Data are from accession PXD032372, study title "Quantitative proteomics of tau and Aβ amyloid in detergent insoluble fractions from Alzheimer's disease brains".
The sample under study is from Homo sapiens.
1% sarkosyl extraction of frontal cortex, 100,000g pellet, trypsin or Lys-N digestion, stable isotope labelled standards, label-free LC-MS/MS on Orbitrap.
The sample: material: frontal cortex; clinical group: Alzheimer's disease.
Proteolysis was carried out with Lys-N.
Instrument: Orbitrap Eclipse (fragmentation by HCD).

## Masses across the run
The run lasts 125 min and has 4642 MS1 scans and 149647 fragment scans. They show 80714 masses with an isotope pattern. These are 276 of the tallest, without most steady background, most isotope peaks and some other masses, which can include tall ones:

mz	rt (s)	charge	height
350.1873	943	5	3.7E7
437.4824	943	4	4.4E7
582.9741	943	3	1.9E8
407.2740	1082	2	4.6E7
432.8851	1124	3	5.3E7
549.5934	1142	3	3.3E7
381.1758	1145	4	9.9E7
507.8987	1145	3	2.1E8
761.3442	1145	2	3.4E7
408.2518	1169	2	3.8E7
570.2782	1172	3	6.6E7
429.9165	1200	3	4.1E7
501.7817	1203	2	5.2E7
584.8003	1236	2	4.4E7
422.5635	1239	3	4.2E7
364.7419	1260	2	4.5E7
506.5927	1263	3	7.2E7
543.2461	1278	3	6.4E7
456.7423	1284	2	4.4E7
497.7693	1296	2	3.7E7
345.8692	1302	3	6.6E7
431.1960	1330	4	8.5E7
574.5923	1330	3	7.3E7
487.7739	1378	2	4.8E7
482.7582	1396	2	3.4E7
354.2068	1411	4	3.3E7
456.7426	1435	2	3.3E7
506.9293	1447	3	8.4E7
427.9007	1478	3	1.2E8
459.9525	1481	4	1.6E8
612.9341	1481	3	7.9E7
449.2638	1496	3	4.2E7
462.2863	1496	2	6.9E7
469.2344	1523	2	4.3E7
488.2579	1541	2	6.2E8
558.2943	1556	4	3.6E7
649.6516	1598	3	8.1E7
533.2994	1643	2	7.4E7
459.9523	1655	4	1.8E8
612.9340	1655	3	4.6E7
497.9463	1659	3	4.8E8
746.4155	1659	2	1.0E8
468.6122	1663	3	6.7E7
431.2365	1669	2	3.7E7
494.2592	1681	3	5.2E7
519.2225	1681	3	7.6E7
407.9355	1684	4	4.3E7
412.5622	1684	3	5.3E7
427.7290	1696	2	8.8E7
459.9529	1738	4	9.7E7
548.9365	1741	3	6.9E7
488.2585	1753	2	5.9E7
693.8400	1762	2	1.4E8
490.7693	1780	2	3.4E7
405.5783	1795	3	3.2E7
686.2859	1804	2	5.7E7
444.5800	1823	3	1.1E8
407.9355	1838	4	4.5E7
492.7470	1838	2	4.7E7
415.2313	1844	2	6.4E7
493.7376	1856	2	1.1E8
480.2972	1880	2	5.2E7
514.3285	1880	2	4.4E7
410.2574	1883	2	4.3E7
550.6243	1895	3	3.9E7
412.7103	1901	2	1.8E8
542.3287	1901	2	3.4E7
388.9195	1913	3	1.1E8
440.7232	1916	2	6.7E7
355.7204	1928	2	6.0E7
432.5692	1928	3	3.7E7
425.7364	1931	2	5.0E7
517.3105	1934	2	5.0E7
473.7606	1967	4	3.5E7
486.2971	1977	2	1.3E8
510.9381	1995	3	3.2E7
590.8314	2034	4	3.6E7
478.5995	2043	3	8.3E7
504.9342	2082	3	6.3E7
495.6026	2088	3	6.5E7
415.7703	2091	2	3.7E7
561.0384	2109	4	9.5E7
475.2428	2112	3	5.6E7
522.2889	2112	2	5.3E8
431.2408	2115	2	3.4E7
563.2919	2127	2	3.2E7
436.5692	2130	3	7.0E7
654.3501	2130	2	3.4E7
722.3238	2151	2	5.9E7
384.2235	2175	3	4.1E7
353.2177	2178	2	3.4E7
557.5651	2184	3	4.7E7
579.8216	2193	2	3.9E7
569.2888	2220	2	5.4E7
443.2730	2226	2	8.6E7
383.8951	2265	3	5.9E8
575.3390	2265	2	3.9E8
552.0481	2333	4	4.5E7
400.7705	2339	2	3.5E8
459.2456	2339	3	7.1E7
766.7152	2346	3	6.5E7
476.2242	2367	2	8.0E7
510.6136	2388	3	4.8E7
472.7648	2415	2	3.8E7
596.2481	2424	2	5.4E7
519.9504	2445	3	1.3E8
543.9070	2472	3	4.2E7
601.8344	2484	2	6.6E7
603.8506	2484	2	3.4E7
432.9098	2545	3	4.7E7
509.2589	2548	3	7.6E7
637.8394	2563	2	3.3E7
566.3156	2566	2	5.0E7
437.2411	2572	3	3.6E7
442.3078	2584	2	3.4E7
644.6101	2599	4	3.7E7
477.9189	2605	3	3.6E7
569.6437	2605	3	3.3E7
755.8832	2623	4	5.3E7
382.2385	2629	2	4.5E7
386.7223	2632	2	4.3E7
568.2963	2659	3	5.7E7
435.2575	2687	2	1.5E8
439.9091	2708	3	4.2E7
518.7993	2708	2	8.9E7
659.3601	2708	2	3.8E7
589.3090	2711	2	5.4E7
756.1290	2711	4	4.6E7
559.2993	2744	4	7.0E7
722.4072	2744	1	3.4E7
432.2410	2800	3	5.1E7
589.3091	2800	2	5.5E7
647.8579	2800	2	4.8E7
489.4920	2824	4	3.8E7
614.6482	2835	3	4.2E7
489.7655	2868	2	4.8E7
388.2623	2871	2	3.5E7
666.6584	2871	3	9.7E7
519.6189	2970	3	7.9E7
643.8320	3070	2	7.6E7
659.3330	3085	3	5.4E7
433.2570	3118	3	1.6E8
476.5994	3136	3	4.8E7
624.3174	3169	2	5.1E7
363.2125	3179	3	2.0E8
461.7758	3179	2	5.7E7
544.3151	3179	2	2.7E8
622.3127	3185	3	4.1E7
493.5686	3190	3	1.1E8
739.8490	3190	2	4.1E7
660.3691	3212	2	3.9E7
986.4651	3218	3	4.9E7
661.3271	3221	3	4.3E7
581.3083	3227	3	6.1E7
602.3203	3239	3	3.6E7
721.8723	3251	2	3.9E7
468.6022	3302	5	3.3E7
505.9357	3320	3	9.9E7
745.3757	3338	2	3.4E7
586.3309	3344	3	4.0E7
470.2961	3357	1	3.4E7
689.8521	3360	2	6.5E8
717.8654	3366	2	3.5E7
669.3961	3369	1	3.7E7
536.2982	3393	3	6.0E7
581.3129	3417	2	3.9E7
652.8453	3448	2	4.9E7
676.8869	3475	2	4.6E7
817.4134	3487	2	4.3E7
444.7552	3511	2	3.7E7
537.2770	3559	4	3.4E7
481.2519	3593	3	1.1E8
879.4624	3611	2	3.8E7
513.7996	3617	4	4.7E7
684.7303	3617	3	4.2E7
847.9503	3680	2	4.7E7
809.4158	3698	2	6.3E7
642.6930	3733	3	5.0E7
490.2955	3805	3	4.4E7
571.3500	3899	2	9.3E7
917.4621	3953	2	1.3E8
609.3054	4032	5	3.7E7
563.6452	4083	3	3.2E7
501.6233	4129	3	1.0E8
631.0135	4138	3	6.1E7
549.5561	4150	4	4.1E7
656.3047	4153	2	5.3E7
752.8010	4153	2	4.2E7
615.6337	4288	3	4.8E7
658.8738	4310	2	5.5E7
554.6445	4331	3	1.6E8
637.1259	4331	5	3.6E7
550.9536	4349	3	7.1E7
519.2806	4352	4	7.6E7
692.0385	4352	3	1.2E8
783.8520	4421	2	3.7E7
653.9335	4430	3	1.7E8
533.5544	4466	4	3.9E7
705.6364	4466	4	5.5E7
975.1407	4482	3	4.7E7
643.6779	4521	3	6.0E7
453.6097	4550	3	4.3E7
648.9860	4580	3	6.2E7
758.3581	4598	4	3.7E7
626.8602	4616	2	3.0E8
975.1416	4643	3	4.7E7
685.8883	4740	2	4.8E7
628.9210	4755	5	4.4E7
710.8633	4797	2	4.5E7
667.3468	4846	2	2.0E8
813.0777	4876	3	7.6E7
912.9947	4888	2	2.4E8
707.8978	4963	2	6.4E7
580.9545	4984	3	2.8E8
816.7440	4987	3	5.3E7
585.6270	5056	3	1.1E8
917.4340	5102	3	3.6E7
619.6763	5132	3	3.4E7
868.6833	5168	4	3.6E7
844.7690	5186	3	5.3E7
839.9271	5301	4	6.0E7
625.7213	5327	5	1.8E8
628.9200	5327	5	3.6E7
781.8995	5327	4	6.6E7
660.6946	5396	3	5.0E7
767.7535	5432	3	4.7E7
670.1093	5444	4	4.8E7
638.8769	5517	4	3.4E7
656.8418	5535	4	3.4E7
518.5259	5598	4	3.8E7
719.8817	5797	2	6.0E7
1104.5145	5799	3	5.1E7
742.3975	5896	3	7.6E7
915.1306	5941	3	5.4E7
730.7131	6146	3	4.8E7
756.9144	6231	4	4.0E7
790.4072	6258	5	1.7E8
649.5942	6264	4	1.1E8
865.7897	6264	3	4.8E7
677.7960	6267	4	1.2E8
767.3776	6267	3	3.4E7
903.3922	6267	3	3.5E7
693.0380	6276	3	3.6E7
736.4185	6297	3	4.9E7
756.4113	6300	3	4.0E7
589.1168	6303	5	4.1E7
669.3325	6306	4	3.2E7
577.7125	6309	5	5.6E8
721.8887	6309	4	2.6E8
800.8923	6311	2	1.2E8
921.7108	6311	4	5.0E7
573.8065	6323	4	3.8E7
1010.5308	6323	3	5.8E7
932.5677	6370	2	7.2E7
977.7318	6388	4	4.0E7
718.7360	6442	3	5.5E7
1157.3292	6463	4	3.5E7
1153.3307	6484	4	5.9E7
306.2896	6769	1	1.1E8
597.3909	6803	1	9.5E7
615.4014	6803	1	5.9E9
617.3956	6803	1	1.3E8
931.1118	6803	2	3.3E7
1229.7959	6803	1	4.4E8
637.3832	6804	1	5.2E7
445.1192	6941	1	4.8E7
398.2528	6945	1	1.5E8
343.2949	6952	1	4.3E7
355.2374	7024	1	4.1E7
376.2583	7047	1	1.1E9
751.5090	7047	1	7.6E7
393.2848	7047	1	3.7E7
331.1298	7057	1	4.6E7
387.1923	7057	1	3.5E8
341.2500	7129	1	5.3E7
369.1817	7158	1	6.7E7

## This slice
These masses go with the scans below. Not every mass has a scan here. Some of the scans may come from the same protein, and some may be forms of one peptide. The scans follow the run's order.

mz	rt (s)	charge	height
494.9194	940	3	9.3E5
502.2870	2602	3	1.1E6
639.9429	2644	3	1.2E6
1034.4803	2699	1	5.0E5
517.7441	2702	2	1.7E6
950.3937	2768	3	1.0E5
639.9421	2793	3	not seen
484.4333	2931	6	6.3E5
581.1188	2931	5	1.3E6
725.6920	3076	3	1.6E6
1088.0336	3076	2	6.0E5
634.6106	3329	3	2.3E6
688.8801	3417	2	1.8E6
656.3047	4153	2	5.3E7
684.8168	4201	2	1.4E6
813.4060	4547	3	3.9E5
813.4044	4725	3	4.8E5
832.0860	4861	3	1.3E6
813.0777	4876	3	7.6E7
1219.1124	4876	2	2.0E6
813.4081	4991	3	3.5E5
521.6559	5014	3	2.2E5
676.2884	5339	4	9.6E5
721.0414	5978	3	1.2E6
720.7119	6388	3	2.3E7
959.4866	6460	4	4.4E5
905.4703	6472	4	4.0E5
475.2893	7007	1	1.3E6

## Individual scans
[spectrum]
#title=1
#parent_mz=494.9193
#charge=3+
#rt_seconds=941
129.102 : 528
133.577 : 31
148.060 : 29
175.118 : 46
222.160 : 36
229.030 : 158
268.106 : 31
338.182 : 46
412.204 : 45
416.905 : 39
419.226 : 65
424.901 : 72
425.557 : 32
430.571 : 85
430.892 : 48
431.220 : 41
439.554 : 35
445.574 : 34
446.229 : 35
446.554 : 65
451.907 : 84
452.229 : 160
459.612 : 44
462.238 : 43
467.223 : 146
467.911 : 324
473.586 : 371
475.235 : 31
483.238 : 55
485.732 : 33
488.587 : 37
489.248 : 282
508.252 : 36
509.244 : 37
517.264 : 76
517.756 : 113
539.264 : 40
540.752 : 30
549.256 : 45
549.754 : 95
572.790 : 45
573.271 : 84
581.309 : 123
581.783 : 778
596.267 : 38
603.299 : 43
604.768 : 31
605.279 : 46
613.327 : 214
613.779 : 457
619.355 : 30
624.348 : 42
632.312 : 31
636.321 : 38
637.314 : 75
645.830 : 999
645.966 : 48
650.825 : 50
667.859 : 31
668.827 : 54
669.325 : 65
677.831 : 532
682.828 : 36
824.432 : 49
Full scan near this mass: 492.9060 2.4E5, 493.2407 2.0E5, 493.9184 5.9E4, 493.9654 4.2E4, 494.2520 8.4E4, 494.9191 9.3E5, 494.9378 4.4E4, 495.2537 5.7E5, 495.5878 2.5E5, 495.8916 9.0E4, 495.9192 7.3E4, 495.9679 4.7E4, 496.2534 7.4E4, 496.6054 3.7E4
First choice: KKQQM[Oxidation]AREYRE [near certain]
Labelled peaks: 129.102 is b2++, 148.060 is y1, 412.204 is y6++, 467.223 is y3, 473.586 is precursor-CH4SO+++, 485.732 is y7++, 489.248 is precursor-NH3+++, 517.756 is y8-CH4SO++, 540.752 is y8-H2O++, 549.754 is y8++, 581.783 is b9-NH3++, 596.267 is y4, 604.768 is y9-H2O++, 605.279 is y9-NH3++, 613.779 is y9++, 645.830 is y10-CH4SO++, 668.827 is y10-H2O++, 669.325 is y10-NH3++, 677.831 is y10++

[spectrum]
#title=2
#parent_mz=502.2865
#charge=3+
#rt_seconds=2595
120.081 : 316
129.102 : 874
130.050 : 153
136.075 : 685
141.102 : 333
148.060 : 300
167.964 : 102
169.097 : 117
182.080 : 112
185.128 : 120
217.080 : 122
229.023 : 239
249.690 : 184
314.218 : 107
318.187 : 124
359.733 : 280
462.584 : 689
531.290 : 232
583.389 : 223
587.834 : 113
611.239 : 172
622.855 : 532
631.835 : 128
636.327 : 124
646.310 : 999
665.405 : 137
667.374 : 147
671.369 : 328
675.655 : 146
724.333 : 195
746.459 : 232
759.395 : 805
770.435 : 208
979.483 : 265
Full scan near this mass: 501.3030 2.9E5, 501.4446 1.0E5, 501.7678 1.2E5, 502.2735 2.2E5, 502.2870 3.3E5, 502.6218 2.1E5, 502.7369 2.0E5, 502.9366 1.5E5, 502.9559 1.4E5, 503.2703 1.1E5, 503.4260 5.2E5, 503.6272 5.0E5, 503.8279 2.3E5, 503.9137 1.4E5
First choice: KK[Carbamidomethyl]LVGYLDRNLE [long shot] or [Carbamidomethyl]-KKLVGYLDRNLE [long shot]
Labelled peaks (first sequence): 130.050 is y1-H2O, 136.075 is imm. Y, 148.060 is y1, 314.218 is b2, 531.290 is y4, 583.389 is b5, 622.855 is b10++, 646.310 is y5, 746.459 is b6, 759.395 is y6, 979.483 is y8

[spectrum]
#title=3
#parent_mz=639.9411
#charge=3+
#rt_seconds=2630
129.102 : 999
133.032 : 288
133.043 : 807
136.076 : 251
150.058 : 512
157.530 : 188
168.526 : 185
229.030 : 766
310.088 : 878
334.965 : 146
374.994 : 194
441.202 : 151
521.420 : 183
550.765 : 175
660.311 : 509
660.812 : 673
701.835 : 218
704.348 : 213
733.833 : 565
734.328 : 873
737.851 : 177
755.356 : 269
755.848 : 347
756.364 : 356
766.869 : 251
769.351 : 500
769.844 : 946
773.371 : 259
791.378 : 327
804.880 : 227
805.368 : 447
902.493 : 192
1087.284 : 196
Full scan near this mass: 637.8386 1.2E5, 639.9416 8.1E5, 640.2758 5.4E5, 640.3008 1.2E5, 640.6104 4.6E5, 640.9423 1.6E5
First choice: KLAEQAERYDDM[Oxidation]AAC[Carbamidomethyl]M [very likely]
Labelled peaks: 133.043 is imm. C(cam), 136.076 is imm. Y, 150.058 is y1, 310.088 is y2, 660.311 is b11++, 660.812 is b11++ iso1, 733.833 is b12++, 734.328 is b12++ iso1, 769.351 is b13++

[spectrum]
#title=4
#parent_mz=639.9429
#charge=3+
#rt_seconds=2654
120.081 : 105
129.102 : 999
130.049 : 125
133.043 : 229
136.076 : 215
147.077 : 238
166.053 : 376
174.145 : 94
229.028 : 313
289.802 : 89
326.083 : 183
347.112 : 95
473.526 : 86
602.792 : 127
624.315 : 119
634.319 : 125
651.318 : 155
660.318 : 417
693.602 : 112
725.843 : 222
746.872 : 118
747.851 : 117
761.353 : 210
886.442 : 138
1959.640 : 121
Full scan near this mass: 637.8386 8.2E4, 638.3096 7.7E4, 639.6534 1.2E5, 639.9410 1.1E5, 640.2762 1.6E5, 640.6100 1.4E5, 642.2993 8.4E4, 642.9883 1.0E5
First choice: KLAEQAERYDDMAAC[Carbamidomethyl]M[Oxidation] [very likely]
Labelled peaks: 133.043 is imm. C(cam), 136.076 is imm. Y, 166.053 is y1, 326.083 is y2, 602.792 is b10++, 651.318 is b11-H2O++, 660.318 is b11++, 725.843 is b12++, 761.353 is b13++

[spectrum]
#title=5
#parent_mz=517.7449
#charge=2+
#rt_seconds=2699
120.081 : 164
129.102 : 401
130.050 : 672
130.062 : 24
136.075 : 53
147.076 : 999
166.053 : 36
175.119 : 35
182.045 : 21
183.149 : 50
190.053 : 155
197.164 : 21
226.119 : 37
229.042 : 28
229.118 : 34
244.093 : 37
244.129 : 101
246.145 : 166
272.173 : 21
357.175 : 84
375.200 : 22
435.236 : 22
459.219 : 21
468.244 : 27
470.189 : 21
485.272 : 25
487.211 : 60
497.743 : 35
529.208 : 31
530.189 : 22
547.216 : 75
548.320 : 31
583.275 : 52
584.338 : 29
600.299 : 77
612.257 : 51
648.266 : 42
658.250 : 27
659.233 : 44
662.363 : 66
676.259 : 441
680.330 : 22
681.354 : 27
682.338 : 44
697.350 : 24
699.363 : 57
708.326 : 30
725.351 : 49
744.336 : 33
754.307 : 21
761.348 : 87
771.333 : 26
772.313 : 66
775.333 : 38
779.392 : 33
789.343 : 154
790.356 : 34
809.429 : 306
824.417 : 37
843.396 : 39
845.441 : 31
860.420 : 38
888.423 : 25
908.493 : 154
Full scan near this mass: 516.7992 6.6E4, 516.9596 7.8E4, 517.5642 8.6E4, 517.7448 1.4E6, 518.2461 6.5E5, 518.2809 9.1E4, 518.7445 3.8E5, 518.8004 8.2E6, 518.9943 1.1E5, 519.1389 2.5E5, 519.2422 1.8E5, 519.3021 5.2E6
First choice: [Acetyl]-M[Oxidation]DKNELVQ [near certain]
Labelled peaks: 130.050 is y1-NH3, 147.076 is y1, 190.053 is b1, 229.118 is y2-NH3, 244.093 is internal NE, 244.129 is internal DK, 246.145 is y2, 357.175 is internal NEL, 485.272 is internal KNEL, 487.211 is internal DKNE, 529.208 is b4-H2O, 530.189 is b4-NH3, 547.216 is b4, 612.257 is b5-CH4SO, 648.266 is a5, 658.250 is b5-H2O, 659.233 is b5-NH3, 676.259 is b5, 761.348 is a6, 771.333 is b6-H2O, 772.313 is b6-NH3, 789.343 is b6, 824.417 is b7-CH4SO, 845.441 is y7

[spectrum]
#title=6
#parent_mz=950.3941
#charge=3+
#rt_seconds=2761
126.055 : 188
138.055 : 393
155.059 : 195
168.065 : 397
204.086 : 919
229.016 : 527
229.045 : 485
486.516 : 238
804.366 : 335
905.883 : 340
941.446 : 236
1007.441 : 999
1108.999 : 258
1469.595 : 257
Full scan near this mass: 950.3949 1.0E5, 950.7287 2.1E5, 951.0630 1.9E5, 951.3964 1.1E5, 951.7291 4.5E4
First choice: unknown

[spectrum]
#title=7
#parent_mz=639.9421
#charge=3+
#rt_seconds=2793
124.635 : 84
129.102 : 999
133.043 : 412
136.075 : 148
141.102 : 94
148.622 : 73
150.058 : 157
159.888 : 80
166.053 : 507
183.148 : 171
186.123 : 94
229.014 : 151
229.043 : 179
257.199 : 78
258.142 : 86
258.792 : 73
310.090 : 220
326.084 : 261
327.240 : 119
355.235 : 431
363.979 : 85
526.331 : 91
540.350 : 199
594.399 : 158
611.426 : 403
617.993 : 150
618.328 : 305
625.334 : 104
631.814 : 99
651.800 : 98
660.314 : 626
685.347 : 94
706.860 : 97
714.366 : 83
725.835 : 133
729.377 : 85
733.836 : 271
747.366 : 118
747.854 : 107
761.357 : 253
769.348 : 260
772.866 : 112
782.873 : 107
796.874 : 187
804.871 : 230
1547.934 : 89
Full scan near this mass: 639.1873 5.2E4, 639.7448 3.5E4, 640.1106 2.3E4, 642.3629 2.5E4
Same precursor as scan 4, but 2 min later. The peaks in common include that scan's b11++, b12++, b13++, y1 and y2.
First choice: KLAEQAERYDDMAAC[Carbamidomethyl]M[Oxidation] [likely] or KLAEQAERYDDM[Oxidation]AAC[Carbamidomethyl]M [long shot]
Labelled peaks (first sequence): 133.043 is imm. C(cam), 136.075 is imm. Y, 166.053 is y1, 326.084 is y2, 651.800 is b11-NH3++, 660.314 is b11++, 725.835 is b12++, 761.357 is b13++, 796.874 is b14++

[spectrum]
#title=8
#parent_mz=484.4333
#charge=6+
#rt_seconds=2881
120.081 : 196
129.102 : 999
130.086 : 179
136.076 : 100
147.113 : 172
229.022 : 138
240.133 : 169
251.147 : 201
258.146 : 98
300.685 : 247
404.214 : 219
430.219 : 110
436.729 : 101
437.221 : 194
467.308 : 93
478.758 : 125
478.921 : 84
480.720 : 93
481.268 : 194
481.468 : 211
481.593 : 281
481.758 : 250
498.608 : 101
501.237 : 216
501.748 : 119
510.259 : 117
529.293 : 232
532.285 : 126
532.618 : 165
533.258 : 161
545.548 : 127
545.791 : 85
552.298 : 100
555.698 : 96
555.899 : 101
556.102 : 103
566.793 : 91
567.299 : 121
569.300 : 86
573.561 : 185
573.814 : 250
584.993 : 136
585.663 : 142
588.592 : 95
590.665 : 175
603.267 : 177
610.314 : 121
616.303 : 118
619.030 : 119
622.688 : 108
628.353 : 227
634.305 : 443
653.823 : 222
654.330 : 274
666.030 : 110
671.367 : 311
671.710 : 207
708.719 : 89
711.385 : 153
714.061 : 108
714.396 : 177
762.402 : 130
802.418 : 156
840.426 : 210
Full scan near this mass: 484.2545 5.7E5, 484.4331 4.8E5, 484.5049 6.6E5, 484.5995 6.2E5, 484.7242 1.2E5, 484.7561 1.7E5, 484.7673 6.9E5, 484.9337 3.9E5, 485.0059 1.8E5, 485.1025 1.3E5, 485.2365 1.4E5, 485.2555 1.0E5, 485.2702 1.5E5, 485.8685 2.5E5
First choice: KNVVGARRSSWRVVSSIEQKTEGAEK [very likely]
Labelled peaks: 129.102 is y1-H2O, 130.086 is y1-NH3, 147.113 is y1, 258.146 is y2-H2O, 404.214 is y4, 430.219 is internal SWR, 436.729 is y8-H2O++, 437.221 is y8-NH3++, 481.268 is b5-NH3, 481.593 is precursor-NH3^6, 481.758 is precursor-NH3^6 iso1, 501.748 is y9-NH3++, 510.259 is y9++, 533.258 is y5, 566.793 is y10++, 567.299 is y10++ iso1, 590.665 is b16+++, 610.314 is y11++, 616.303 is y6-H2O, 628.353 is b17+++, 634.305 is y6, 653.823 is y12++, 654.330 is y12++ iso1, 671.367 is b18+++, 714.061 is b19+++, 714.396 is b19+++ iso1, 762.402 is y7

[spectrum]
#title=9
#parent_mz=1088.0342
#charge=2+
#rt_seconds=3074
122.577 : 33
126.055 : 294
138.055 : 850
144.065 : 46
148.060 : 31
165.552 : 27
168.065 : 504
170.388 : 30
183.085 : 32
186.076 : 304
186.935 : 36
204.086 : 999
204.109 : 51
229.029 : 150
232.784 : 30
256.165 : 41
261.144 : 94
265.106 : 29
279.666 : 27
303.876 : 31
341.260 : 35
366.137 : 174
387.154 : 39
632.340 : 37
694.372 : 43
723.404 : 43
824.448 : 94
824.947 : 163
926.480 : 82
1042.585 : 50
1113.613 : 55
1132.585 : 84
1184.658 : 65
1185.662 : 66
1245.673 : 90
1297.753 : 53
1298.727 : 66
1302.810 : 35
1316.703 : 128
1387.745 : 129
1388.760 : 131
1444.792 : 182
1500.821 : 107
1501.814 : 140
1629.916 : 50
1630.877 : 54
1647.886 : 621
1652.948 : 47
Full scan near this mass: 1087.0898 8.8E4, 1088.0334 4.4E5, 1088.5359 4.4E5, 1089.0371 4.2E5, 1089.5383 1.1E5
First choice: KN[Glycan:HexNAc2Hex2]STKQEILAALE [very likely]
Labelled peaks: 138.055 is HexNAc fragment oxonium, 144.065 is HexNAc fragment oxonium, 148.060 is y1, 168.065 is HexNAc-2H2O oxonium, 186.076 is HexNAc-H2O oxonium, 204.086 is HexNAc oxonium, 256.165 is internal LAA, 261.144 is y2, 366.137 is HexHexNAc oxonium, 824.448 is Y1++, 824.947 is Y1++ iso1, 1042.585 is b9, 1113.613 is b10, 1184.658 is b11, 1185.662 is b11 iso1, 1297.753 is b12, 1316.703 is y12, 1444.792 is Y0, 1647.886 is Y1

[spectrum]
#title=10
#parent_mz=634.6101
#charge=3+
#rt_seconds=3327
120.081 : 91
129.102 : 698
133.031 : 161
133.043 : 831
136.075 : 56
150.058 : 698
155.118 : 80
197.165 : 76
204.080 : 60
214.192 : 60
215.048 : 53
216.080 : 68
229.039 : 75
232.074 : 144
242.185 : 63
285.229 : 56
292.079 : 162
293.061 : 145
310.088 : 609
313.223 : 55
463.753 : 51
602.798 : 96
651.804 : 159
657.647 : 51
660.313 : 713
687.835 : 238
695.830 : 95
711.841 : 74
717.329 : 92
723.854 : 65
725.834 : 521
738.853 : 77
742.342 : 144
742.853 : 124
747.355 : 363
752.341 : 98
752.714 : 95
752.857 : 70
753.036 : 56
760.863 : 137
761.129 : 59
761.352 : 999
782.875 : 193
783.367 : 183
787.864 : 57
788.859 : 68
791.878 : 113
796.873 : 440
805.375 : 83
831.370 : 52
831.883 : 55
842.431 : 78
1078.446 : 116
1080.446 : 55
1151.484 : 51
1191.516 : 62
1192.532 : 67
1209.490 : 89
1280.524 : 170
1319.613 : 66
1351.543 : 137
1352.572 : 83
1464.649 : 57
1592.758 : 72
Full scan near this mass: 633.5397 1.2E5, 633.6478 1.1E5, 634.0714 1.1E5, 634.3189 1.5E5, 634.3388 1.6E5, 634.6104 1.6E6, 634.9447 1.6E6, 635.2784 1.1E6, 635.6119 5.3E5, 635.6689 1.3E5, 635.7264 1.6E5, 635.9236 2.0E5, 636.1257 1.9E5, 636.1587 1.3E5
Compared with scan 3, the neutral mass is about 15.99 Da lighter. The peaks in common include scan 3's b11++, y1 and y2. Shifted by that mass, divided by the ion's charge: that scan's b12++ to 725.834, b13++ to 761.352.
First choice: KLAEQAERYDDMAAC[Carbamidomethyl]M [near certain]
Labelled peaks: 133.043 is imm. C(cam), 136.075 is imm. Y, 150.058 is y1, 204.080 is internal AC[Carbamidomethyl]-CO, 214.192 is a2, 232.074 is internal AC[Carbamidomethyl], 242.185 is b2, 285.229 is a3, 292.079 is y2-H2O, 310.088 is y2, 313.223 is b3, 463.753 is b8++, 602.798 is b10++, 651.804 is b11-NH3++, 660.313 is b11++, 725.834 is b12++, 752.341 is b13-H2O++, 761.352 is b13++, 787.864 is b14-H2O++, 796.873 is b14++, 1319.613 is b11

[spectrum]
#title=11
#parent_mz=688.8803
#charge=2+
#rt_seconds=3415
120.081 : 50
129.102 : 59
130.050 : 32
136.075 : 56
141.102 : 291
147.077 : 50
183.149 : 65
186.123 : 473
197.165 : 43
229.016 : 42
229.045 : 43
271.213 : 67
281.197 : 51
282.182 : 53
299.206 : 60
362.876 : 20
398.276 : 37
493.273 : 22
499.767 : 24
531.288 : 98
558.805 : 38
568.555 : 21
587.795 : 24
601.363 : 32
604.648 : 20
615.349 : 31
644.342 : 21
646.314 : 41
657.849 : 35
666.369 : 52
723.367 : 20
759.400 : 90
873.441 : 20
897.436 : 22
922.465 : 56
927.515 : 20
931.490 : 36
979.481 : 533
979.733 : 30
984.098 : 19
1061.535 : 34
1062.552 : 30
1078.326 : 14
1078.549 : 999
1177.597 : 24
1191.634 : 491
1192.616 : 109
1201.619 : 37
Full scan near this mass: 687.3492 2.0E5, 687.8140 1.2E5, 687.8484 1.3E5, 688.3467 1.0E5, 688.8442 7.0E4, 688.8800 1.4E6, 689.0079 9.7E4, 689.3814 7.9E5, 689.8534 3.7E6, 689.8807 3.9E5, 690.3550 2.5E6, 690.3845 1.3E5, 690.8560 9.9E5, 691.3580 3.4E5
First choice: [Carbamidomethyl]-KLVGYLDRNLE [toss-up] or K[Carbamidomethyl]LVGYLDRNLE [long shot]
Labelled peaks (first sequence): 130.050 is y1-H2O, 136.075 is imm. Y, 186.123 is b1, 271.213 is a2, 281.197 is b2-H2O, 282.182 is b2-NH3, 299.206 is b2, 398.276 is b3, 493.273 is b8-NH3++, 531.288 is y4, 558.805 is b9++, 615.349 is b10++, 646.314 is y5, 759.400 is y6, 922.465 is y7, 979.481 is y8, 1061.535 is y9-NH3, 1078.549 is y9, 1191.634 is y10

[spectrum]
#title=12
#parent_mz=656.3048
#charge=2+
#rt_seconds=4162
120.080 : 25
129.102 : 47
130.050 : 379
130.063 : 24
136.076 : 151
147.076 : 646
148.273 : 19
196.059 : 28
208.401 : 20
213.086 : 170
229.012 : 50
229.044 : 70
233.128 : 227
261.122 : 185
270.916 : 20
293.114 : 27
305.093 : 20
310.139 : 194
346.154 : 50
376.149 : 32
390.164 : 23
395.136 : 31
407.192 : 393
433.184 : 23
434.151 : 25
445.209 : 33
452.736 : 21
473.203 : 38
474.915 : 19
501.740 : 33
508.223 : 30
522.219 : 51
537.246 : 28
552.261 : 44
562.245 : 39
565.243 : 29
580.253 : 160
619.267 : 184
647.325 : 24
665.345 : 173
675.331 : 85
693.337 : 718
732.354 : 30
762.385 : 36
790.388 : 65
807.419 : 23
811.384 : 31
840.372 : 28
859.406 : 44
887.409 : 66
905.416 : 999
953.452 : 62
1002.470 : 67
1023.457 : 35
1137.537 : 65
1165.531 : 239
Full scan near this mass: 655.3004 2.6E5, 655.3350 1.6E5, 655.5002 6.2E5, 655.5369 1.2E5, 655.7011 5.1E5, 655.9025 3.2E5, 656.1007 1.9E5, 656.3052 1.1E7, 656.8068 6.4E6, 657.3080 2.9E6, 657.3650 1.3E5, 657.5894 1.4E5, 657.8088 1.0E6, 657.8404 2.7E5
First choice: KGC[Carbamidomethyl]SFLPDPYQ [near certain]
Labelled peaks: 120.080 is imm. F, 130.050 is y1-NH3, 136.076 is imm. Y, 147.076 is y1, 213.086 is internal PD, 233.128 is internal PY-CO, 261.122 is internal PY, 293.114 is y2-NH3, 305.093 is internal GC[Carbamidomethyl]S, 310.139 is y2, 346.154 is b3, 376.149 is internal DPY, 390.164 is y3-NH3, 395.136 is internal C[Carbamidomethyl]SF, 407.192 is y3, 433.184 is b4, 473.203 is internal PDPY, 501.740 is b9++, 508.223 is internal C[Carbamidomethyl]SFL, 522.219 is y4, 552.261 is a5, 562.245 is b5-H2O, 580.253 is b5, 619.267 is y5, 665.345 is a6, 675.331 is b6-H2O, 693.337 is b6, 732.354 is y6, 790.388 is b7, 887.409 is b8-H2O, 905.416 is b8, 1002.470 is b9, 1137.537 is a10, 1165.531 is b10

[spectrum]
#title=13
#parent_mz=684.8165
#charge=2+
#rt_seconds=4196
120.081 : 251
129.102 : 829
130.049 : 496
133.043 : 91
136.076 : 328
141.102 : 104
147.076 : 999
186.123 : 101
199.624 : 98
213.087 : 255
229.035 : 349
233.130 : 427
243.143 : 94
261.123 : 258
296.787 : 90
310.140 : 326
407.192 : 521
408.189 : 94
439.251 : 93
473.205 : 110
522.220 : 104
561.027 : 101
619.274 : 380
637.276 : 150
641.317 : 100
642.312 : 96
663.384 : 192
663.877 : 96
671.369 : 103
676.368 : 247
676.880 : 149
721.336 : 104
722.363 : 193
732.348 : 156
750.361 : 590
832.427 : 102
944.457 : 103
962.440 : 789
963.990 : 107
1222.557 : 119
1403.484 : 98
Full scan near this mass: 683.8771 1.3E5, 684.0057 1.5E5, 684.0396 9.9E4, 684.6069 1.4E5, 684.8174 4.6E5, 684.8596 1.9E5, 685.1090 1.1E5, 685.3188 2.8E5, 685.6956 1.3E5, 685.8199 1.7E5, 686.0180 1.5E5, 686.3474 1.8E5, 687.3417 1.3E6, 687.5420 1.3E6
First choice: [Carbamidomethyl]-KGC[Carbamidomethyl]SFLPDPYQ [toss-up] or K[Carbamidomethyl]GC[Carbamidomethyl]SFLPDPYQ [long shot]
Labelled peaks (first sequence): 120.081 is imm. F, 130.049 is y1-NH3, 133.043 is imm. C(cam), 136.076 is imm. Y, 147.076 is y1, 186.123 is b1, 213.087 is internal PD, 233.130 is internal PY-CO, 243.143 is b2, 261.123 is internal PY, 310.140 is y2, 407.192 is y3, 473.205 is internal PDPY, 522.220 is y4, 619.274 is y5, 637.276 is b5, 722.363 is a6, 750.361 is b6, 962.440 is b8, 1222.557 is b10

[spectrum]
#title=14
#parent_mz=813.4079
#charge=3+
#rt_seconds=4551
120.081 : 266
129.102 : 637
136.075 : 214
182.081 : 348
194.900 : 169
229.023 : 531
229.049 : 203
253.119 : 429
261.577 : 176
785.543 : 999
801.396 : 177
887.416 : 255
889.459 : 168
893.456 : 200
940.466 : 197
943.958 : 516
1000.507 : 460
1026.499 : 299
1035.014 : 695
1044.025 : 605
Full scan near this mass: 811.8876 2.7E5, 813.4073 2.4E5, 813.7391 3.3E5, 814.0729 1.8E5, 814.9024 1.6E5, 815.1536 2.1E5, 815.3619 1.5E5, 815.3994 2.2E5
First choice: KSVTEQGAELSN[Deamidated]EERNLLSVAY [toss-up] or KSVTEQGAELSNEERN[Deamidated]LLSVAY [long shot]
Labelled peaks (first sequence): 136.075 is imm. Y, 182.081 is y1, 253.119 is y2, 801.396 is b8, 887.416 is b16++, 943.958 is b17++, 1000.507 is b18++, 1026.499 is b10-NH3, 1035.014 is b19-H2O++, 1044.025 is b19++

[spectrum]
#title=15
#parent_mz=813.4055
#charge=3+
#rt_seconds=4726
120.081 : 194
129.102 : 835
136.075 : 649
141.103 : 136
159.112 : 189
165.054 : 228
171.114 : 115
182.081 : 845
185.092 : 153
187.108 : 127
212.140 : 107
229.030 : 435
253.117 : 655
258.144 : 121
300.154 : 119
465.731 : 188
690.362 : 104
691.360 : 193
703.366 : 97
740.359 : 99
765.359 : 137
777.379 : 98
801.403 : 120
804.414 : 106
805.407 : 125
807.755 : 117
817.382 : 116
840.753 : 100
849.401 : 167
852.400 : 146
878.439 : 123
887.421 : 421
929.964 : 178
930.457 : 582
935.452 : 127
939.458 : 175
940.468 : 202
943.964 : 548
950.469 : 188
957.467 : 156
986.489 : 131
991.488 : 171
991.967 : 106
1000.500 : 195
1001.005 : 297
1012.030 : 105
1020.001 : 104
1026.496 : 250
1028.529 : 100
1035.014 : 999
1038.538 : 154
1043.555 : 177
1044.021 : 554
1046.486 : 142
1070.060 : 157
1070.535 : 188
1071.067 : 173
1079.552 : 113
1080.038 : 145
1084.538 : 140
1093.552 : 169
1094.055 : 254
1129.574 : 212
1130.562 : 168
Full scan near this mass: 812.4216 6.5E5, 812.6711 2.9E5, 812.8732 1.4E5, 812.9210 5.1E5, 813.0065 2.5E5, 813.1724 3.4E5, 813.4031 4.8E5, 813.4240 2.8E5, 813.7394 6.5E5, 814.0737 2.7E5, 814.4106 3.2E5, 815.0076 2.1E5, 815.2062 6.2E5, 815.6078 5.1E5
First choice: KSVTEQGAELSN[Deamidated]EERNLLSVAY [toss-up] or KSVTEQGAELSNEERN[Deamidated]LLSVAY [toss-up]
Labelled peaks (first sequence): 136.075 is imm. Y, 159.112 is internal SV-CO, 171.114 is internal VA, 182.081 is y1, 187.108 is internal SV, 253.117 is y2, 258.144 is internal SVA, 465.731 is b9++, 801.403 is b8, 887.421 is b16++, 930.457 is b9, 935.452 is b17-NH3++, 943.964 is b17++, 991.488 is b18-H2O++, 1000.500 is b18++, 1001.005 is b18++ iso1, 1026.496 is b10-NH3, 1035.014 is b19-H2O++, 1043.555 is b10, 1044.021 is b19++, 1084.538 is b20-H2O++, 1093.552 is b20++, 1094.055 is b20++ iso1, 1130.562 is b11

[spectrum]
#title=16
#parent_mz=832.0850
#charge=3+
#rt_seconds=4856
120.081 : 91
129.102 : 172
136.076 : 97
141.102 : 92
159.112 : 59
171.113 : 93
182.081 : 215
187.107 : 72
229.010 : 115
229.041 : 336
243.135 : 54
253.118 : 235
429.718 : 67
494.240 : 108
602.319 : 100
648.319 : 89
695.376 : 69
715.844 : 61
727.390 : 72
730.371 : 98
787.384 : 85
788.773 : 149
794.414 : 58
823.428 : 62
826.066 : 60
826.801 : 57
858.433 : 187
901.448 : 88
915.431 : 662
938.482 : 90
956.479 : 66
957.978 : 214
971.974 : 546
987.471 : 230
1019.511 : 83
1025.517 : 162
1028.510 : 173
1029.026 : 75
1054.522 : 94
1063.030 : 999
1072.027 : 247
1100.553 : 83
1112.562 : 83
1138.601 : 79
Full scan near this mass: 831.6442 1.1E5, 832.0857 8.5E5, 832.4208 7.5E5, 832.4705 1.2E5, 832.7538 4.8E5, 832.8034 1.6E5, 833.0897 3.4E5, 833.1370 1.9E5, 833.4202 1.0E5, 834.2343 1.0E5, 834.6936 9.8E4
First choice: KSVTE[Carbamidomethyl]QGAELSNEERNLLSVAY [toss-up] or K[Carbamidomethyl]SVTEQGAELSNEERNLLSVAY [long shot]
Labelled peaks (first sequence): 136.076 is imm. Y, 159.112 is internal SV-CO, 171.113 is internal VA, 182.081 is y1, 187.107 is internal SV, 243.135 is internal EL, 253.118 is y2, 429.718 is b8++, 494.240 is b9++, 602.319 is b5, 715.844 is b13++, 730.371 is b6, 787.384 is b7, 858.433 is b8, 915.431 is b16++, 971.974 is b17++, 987.471 is b9, 1019.511 is b18-H2O++, 1028.510 is b18++, 1063.030 is b19-H2O++, 1072.027 is b19++, 1100.553 is b10, 1112.562 is b20-H2O++

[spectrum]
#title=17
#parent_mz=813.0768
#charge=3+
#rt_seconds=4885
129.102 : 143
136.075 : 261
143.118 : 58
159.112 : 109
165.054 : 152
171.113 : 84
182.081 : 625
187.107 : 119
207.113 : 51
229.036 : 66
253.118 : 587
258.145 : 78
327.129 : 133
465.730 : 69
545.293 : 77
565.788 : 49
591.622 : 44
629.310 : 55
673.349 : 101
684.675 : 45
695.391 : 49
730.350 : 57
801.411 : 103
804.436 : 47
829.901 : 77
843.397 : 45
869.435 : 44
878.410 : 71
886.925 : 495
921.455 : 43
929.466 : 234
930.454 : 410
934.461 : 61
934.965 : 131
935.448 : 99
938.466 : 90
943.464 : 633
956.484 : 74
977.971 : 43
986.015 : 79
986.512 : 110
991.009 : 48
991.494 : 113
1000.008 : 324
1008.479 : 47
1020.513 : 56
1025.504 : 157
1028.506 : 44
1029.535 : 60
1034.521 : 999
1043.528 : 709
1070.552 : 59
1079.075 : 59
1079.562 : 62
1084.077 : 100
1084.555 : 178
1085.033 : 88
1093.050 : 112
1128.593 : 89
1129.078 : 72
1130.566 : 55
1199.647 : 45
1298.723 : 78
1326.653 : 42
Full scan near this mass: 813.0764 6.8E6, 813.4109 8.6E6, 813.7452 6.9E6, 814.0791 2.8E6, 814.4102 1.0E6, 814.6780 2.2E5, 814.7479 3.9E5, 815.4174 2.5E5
First choice: KSVTEQGAELSNEERNLLSVAY [near certain]
Labelled peaks: 136.075 is imm. Y, 143.118 is internal VA-CO, 159.112 is internal SV-CO, 171.113 is internal VA, 182.081 is y1, 187.107 is internal SV, 253.118 is y2, 258.145 is internal SVA, 465.730 is b9++, 545.293 is b5, 565.788 is b11++, 673.349 is b6, 801.411 is b8, 829.901 is b15++, 878.410 is b16-NH3++, 886.925 is b16++, 930.454 is b9, 934.461 is b17-H2O++, 934.965 is b17-H2O++ iso1, 938.466 is y17-NH3++, 943.464 is b17++, 991.009 is b18-H2O++, 991.494 is b18-NH3++, 1000.008 is b18++, 1034.521 is b19-H2O++, 1043.528 is b10, 1084.555 is b20-NH3++, 1093.050 is b20++, 1130.566 is b11

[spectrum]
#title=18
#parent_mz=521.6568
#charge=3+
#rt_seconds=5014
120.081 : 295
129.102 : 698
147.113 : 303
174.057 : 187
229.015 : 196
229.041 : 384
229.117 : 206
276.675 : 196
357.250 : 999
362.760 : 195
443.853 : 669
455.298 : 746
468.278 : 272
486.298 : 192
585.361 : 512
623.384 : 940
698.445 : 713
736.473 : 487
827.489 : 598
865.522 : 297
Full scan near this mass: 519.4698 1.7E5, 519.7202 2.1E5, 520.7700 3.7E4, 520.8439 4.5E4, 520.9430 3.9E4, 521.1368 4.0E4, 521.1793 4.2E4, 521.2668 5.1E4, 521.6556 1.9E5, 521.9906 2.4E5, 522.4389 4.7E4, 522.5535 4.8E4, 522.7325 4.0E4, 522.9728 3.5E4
First choice: KNVIPALELVEPIK [near certain]
Labelled peaks: 129.102 is y1-H2O, 147.113 is y1, 229.117 is internal VE, 357.250 is y3, 455.298 is b4, 468.278 is y4-H2O, 486.298 is y4, 585.361 is y5, 623.384 is b6, 698.445 is y6, 736.473 is b7, 827.489 is y7, 865.522 is b8

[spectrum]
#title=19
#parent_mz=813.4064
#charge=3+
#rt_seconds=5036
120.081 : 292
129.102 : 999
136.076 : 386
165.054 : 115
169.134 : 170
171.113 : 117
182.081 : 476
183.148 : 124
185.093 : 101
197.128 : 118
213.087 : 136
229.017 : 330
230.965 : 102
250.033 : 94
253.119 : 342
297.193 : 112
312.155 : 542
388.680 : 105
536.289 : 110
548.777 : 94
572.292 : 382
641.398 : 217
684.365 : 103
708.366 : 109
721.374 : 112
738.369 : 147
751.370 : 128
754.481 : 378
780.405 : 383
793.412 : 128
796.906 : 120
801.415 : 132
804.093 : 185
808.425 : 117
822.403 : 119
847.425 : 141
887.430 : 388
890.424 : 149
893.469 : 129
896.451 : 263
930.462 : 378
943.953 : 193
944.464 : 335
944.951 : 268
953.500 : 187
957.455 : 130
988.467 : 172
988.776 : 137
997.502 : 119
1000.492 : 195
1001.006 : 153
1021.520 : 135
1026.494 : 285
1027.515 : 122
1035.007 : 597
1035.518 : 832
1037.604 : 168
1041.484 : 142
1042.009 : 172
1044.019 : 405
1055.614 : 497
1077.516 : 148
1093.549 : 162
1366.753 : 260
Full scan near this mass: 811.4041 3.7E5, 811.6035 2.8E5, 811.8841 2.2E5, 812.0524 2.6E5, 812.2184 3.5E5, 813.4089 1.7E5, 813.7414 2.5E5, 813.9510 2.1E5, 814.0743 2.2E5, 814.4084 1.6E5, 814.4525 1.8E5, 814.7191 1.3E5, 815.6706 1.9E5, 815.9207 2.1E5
Compared with scan 17, the neutral mass is about 0.99 Da heavier. Shared peaks include scan 17's b8, b9, y1 and y2. Moved by the same mass, divided by the ion's charge: scan 17's b16++ to 887.430, b17++ to 943.953, b18++ to 1000.492, b20++ to 1093.549.
First choice: KSVTEQGAELSN[Deamidated]EERNLLSVAY [toss-up] or KSVTEQGAELSNEERN[Deamidated]LLSVAY [long shot]
Labelled peaks (first sequence): 136.076 is imm. Y, 182.081 is y1, 253.119 is y2, 297.193 is b3-H2O, 801.415 is b8, 887.430 is b16++, 930.462 is b9, 943.953 is b17++, 1000.492 is b18++, 1026.494 is b10-NH3, 1035.007 is b19-H2O++, 1035.518 is b19-NH3++, 1044.019 is b19++, 1093.549 is b20++

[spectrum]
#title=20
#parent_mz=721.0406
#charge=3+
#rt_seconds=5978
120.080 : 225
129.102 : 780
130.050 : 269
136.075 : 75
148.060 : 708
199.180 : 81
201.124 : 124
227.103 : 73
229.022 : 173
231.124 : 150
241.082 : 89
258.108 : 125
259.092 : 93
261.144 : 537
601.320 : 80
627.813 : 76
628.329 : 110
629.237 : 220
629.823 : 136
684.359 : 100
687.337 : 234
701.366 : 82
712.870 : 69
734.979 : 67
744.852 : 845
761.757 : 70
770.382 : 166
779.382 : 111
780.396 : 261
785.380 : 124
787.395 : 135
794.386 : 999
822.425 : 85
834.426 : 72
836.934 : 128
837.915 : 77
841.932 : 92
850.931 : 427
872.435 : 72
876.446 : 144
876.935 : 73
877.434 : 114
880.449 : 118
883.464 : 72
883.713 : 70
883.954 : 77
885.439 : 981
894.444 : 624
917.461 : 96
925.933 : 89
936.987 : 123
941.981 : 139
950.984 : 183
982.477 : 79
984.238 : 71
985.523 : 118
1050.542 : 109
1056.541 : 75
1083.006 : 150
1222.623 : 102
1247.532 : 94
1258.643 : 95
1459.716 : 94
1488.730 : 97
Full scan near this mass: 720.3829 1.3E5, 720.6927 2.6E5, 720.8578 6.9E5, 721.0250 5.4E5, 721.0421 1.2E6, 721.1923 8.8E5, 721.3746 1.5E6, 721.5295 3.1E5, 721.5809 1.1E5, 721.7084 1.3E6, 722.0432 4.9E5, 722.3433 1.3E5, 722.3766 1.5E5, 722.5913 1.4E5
First choice: KIETELRDIC[Carbamidomethyl]N[Deamidated]DVLSLLE [near certain]
Labelled peaks: 130.050 is y1-H2O, 148.060 is y1, 201.124 is internal LS, 261.144 is y2, 601.320 is b5, 629.823 is b10++, 687.337 is b11++, 744.852 is b12++, 785.380 is b13-H2O++, 794.386 is b13++, 850.931 is b14++, 894.444 is b15++, 941.981 is b16-H2O++, 950.984 is b16++, 985.523 is b8, 1258.643 is b10

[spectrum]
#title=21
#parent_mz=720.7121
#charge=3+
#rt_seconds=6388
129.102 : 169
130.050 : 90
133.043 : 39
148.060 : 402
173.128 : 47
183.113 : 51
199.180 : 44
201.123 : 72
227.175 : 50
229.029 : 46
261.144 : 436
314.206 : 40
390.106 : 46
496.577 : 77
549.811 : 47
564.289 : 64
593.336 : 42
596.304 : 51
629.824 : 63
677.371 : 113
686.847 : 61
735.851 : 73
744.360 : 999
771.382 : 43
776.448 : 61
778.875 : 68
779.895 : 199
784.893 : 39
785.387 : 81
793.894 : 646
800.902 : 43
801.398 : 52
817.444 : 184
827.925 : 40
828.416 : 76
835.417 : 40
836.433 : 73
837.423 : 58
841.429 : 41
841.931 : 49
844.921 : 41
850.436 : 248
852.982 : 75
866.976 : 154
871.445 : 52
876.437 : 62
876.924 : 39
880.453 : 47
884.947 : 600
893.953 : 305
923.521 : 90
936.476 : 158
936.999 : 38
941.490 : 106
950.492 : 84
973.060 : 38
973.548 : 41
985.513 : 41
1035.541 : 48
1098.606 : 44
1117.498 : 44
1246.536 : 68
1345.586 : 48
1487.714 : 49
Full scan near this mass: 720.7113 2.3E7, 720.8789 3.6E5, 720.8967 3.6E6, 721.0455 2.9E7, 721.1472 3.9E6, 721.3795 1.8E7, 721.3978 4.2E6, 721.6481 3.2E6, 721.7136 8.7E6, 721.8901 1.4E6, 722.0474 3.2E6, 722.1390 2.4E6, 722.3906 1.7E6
Against scan 20, this peptide measures about 0.99 Da lighter. Shared peaks include that scan's b10++, y1 and y2. Shifted by that mass, divided by the ion's charge: that scan's b11++ to 686.847, b12++ to 744.360, b13++ to 793.894, b14++ to 850.436, b15++ to 893.953.
First choice: KIETELRDIC[Carbamidomethyl]NDVLSLLE [near certain]
Labelled peaks: 130.050 is y1-H2O, 133.043 is imm. C(cam), 148.060 is y1, 173.128 is internal LS-CO, 183.113 is internal LS-H2O, 199.180 is internal LL-CO, 201.123 is internal LS, 227.175 is internal LL, 261.144 is y2, 314.206 is internal LSL, 390.106 is internal C[Carbamidomethyl]ND, 549.811 is b9++, 629.824 is b10++, 686.847 is b11++, 735.851 is b12-NH3++, 744.360 is b12++, 784.893 is b13-H2O++, 785.387 is b13-NH3++, 793.894 is b13++, 841.429 is b14-H2O++, 841.931 is b14-NH3++, 844.921 is y14++, 850.436 is b14++, 884.947 is b15-H2O++, 893.953 is b15++, 941.490 is b16-H2O++, 950.492 is b16++, 1098.606 is b9, 1487.714 is b12
Probably mixed in: KLHVDPENFRLLGNVLVC[Carbamidomethyl]VLARNFG [z=4] - 564.289 is y5, 593.336 is b5, 677.371 is y6, 936.476 is y8, 1035.541 is y9

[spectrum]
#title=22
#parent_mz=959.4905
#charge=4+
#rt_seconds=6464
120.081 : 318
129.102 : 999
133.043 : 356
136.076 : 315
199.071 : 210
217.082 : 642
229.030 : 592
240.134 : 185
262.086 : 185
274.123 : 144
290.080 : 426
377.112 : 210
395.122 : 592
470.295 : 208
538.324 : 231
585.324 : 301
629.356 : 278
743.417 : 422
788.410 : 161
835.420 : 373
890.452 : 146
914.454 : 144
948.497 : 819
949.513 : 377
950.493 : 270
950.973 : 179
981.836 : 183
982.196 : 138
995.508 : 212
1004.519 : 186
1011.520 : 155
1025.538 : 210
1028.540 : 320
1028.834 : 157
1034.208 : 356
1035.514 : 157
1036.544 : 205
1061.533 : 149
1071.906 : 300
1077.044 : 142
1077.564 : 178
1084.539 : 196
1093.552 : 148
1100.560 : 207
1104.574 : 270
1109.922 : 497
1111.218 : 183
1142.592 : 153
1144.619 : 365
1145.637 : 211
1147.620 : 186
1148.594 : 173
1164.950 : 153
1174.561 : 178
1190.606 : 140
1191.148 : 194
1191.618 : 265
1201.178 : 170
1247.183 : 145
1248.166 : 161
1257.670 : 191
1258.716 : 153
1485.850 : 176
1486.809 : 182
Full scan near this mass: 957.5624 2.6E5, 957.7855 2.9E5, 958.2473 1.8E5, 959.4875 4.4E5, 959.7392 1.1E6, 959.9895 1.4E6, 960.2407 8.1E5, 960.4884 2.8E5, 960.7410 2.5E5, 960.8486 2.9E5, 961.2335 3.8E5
First choice: KEIVDSYLPVILDIIKGEMSRPGEVC[Carbamidomethyl]SALNLC[Carbamidomethyl]ES [very likely]
Labelled peaks: 133.043 is imm. C(cam), 136.076 is imm. Y, 217.082 is y2-H2O, 240.134 is b2-H2O, 377.112 is y3-H2O, 395.122 is y3, 470.295 is b4, 538.324 is internal PVILD, 585.324 is b5, 629.356 is b11++, 743.417 is b13++, 835.420 is b7, 948.497 is b8, 1028.540 is b9-NH3, 1034.208 is b28+++, 1071.906 is b29+++, 1109.922 is b30+++, 1144.619 is b10, 1147.620 is b31+++

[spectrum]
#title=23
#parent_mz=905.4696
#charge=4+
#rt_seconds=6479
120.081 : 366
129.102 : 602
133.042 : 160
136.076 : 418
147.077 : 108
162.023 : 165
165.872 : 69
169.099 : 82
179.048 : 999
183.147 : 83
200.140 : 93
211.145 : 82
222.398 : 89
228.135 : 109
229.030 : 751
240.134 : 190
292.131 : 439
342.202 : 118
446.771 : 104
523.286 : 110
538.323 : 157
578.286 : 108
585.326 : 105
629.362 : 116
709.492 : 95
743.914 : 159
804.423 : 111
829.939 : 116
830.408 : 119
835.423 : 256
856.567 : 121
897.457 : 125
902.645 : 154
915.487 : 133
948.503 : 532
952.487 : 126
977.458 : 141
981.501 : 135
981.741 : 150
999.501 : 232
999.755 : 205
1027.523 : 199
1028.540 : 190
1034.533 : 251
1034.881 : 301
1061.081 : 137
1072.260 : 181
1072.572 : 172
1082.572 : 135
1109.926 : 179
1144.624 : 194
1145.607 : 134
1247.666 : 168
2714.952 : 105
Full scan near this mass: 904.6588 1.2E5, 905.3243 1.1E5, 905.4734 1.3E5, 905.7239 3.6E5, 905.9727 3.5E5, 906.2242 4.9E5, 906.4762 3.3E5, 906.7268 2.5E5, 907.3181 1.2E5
Compared with scan 22, this peptide measures about 216.08 Da lighter. Shared peaks include that scan's b5, b7, b8, b10, b11++ and b30+++.
First choice: KEIVDSYLPVILDIIKGEMSRPGEVC[Carbamidomethyl]SALNLC[Carbamidomethyl] [very likely]
Labelled peaks: 133.042 is imm. C(cam), 136.076 is imm. Y, 179.048 is y1, 240.134 is b2-H2O, 292.131 is y2, 342.202 is internal EIV, 523.286 is b9++, 538.323 is internal PVILD, 585.326 is b5, 629.362 is b11++, 835.423 is b7, 948.503 is b8, 981.501 is b26+++, 1028.540 is b9-NH3, 1109.926 is b30+++, 1144.624 is b10

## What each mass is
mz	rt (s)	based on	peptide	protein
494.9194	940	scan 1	KKQQM[Oxidation]AREYRE	YWHAZ
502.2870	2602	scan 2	KK[Carbamidomethyl]LVGYLDRNLE (only a guess)	PSAP, if the peptide is right
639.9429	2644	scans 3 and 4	KLAEQAERYDDMAAC[Carbamidomethyl]M[Oxidation]	YWHAZ
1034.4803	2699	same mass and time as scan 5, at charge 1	[Acetyl]-M[Oxidation]DKNELVQ	YWHAZ
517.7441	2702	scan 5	[Acetyl]-M[Oxidation]DKNELVQ	YWHAZ
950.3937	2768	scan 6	unknown	-
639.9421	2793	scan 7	KLAEQAERYDDMAAC[Carbamidomethyl]M[Oxidation] (site uncertain)	YWHAZ
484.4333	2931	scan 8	KNVVGARRSSWRVVSSIEQKTEGAEK	YWHAZ
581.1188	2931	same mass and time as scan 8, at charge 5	KNVVGARRSSWRVVSSIEQKTEGAEK	YWHAZ
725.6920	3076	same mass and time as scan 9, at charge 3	KN[Glycan:HexNAc2Hex2]STKQEILAALE	PSAP
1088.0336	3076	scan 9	KN[Glycan:HexNAc2Hex2]STKQEILAALE	PSAP
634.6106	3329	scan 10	KLAEQAERYDDMAAC[Carbamidomethyl]M	YWHAZ
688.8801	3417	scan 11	[Carbamidomethyl]-KLVGYLDRNLE (site uncertain)	PSAP
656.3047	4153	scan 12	KGC[Carbamidomethyl]SFLPDPYQ	PSAP
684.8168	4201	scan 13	[Carbamidomethyl]-KGC[Carbamidomethyl]SFLPDPYQ (only a guess)	PSAP, if the peptide is right
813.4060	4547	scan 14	KSVTEQGAELSN[Deamidated]EERNLLSVAY (only a guess)	YWHAZ, if the peptide is right
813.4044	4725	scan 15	KSVTEQGAELSN[Deamidated]EERNLLSVAY (site uncertain)	YWHAZ
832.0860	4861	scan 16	KSVTE[Carbamidomethyl]QGAELSNEERNLLSVAY (uncertain)	YWHAZ, if the peptide is right
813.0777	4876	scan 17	KSVTEQGAELSNEERNLLSVAY	YWHAZ
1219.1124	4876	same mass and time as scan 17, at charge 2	KSVTEQGAELSNEERNLLSVAY	YWHAZ
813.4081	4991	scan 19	KSVTEQGAELSN[Deamidated]EERNLLSVAY (site uncertain)	YWHAZ
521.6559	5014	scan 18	KNVIPALELVEPIK	PSAP
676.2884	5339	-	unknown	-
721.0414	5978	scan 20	KIETELRDIC[Carbamidomethyl]N[Deamidated]DVLSLLE	YWHAZ
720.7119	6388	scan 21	KIETELRDIC[Carbamidomethyl]NDVLSLLE	YWHAZ
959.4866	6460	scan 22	KEIVDSYLPVILDIIKGEMSRPGEVC[Carbamidomethyl]SALNLC[Carbamidomethyl]ES	PSAP
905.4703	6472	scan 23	KEIVDSYLPVILDIIKGEMSRPGEVC[Carbamidomethyl]SALNLC[Carbamidomethyl]	PSAP
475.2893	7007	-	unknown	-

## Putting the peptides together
- Scans 1, 3, 4, 5, 7, 8, 10, 15, 17, 19, 20 and 21: 6 peptides of 14-3-3 protein zeta/delta (YWHAZ, P63104). These scans cover residues 1-8 and 11-102 of its 245 residues. Scans 14 and 16 may belong here too.
- Scans 9, 11, 12, 18, 22 and 23: 6 peptides of Prosaposin (PSAP, P07602). These scans cover residues 107-140, 290-303 and 414-448 of its 524 residues. Scans 2 and 13 may belong here too.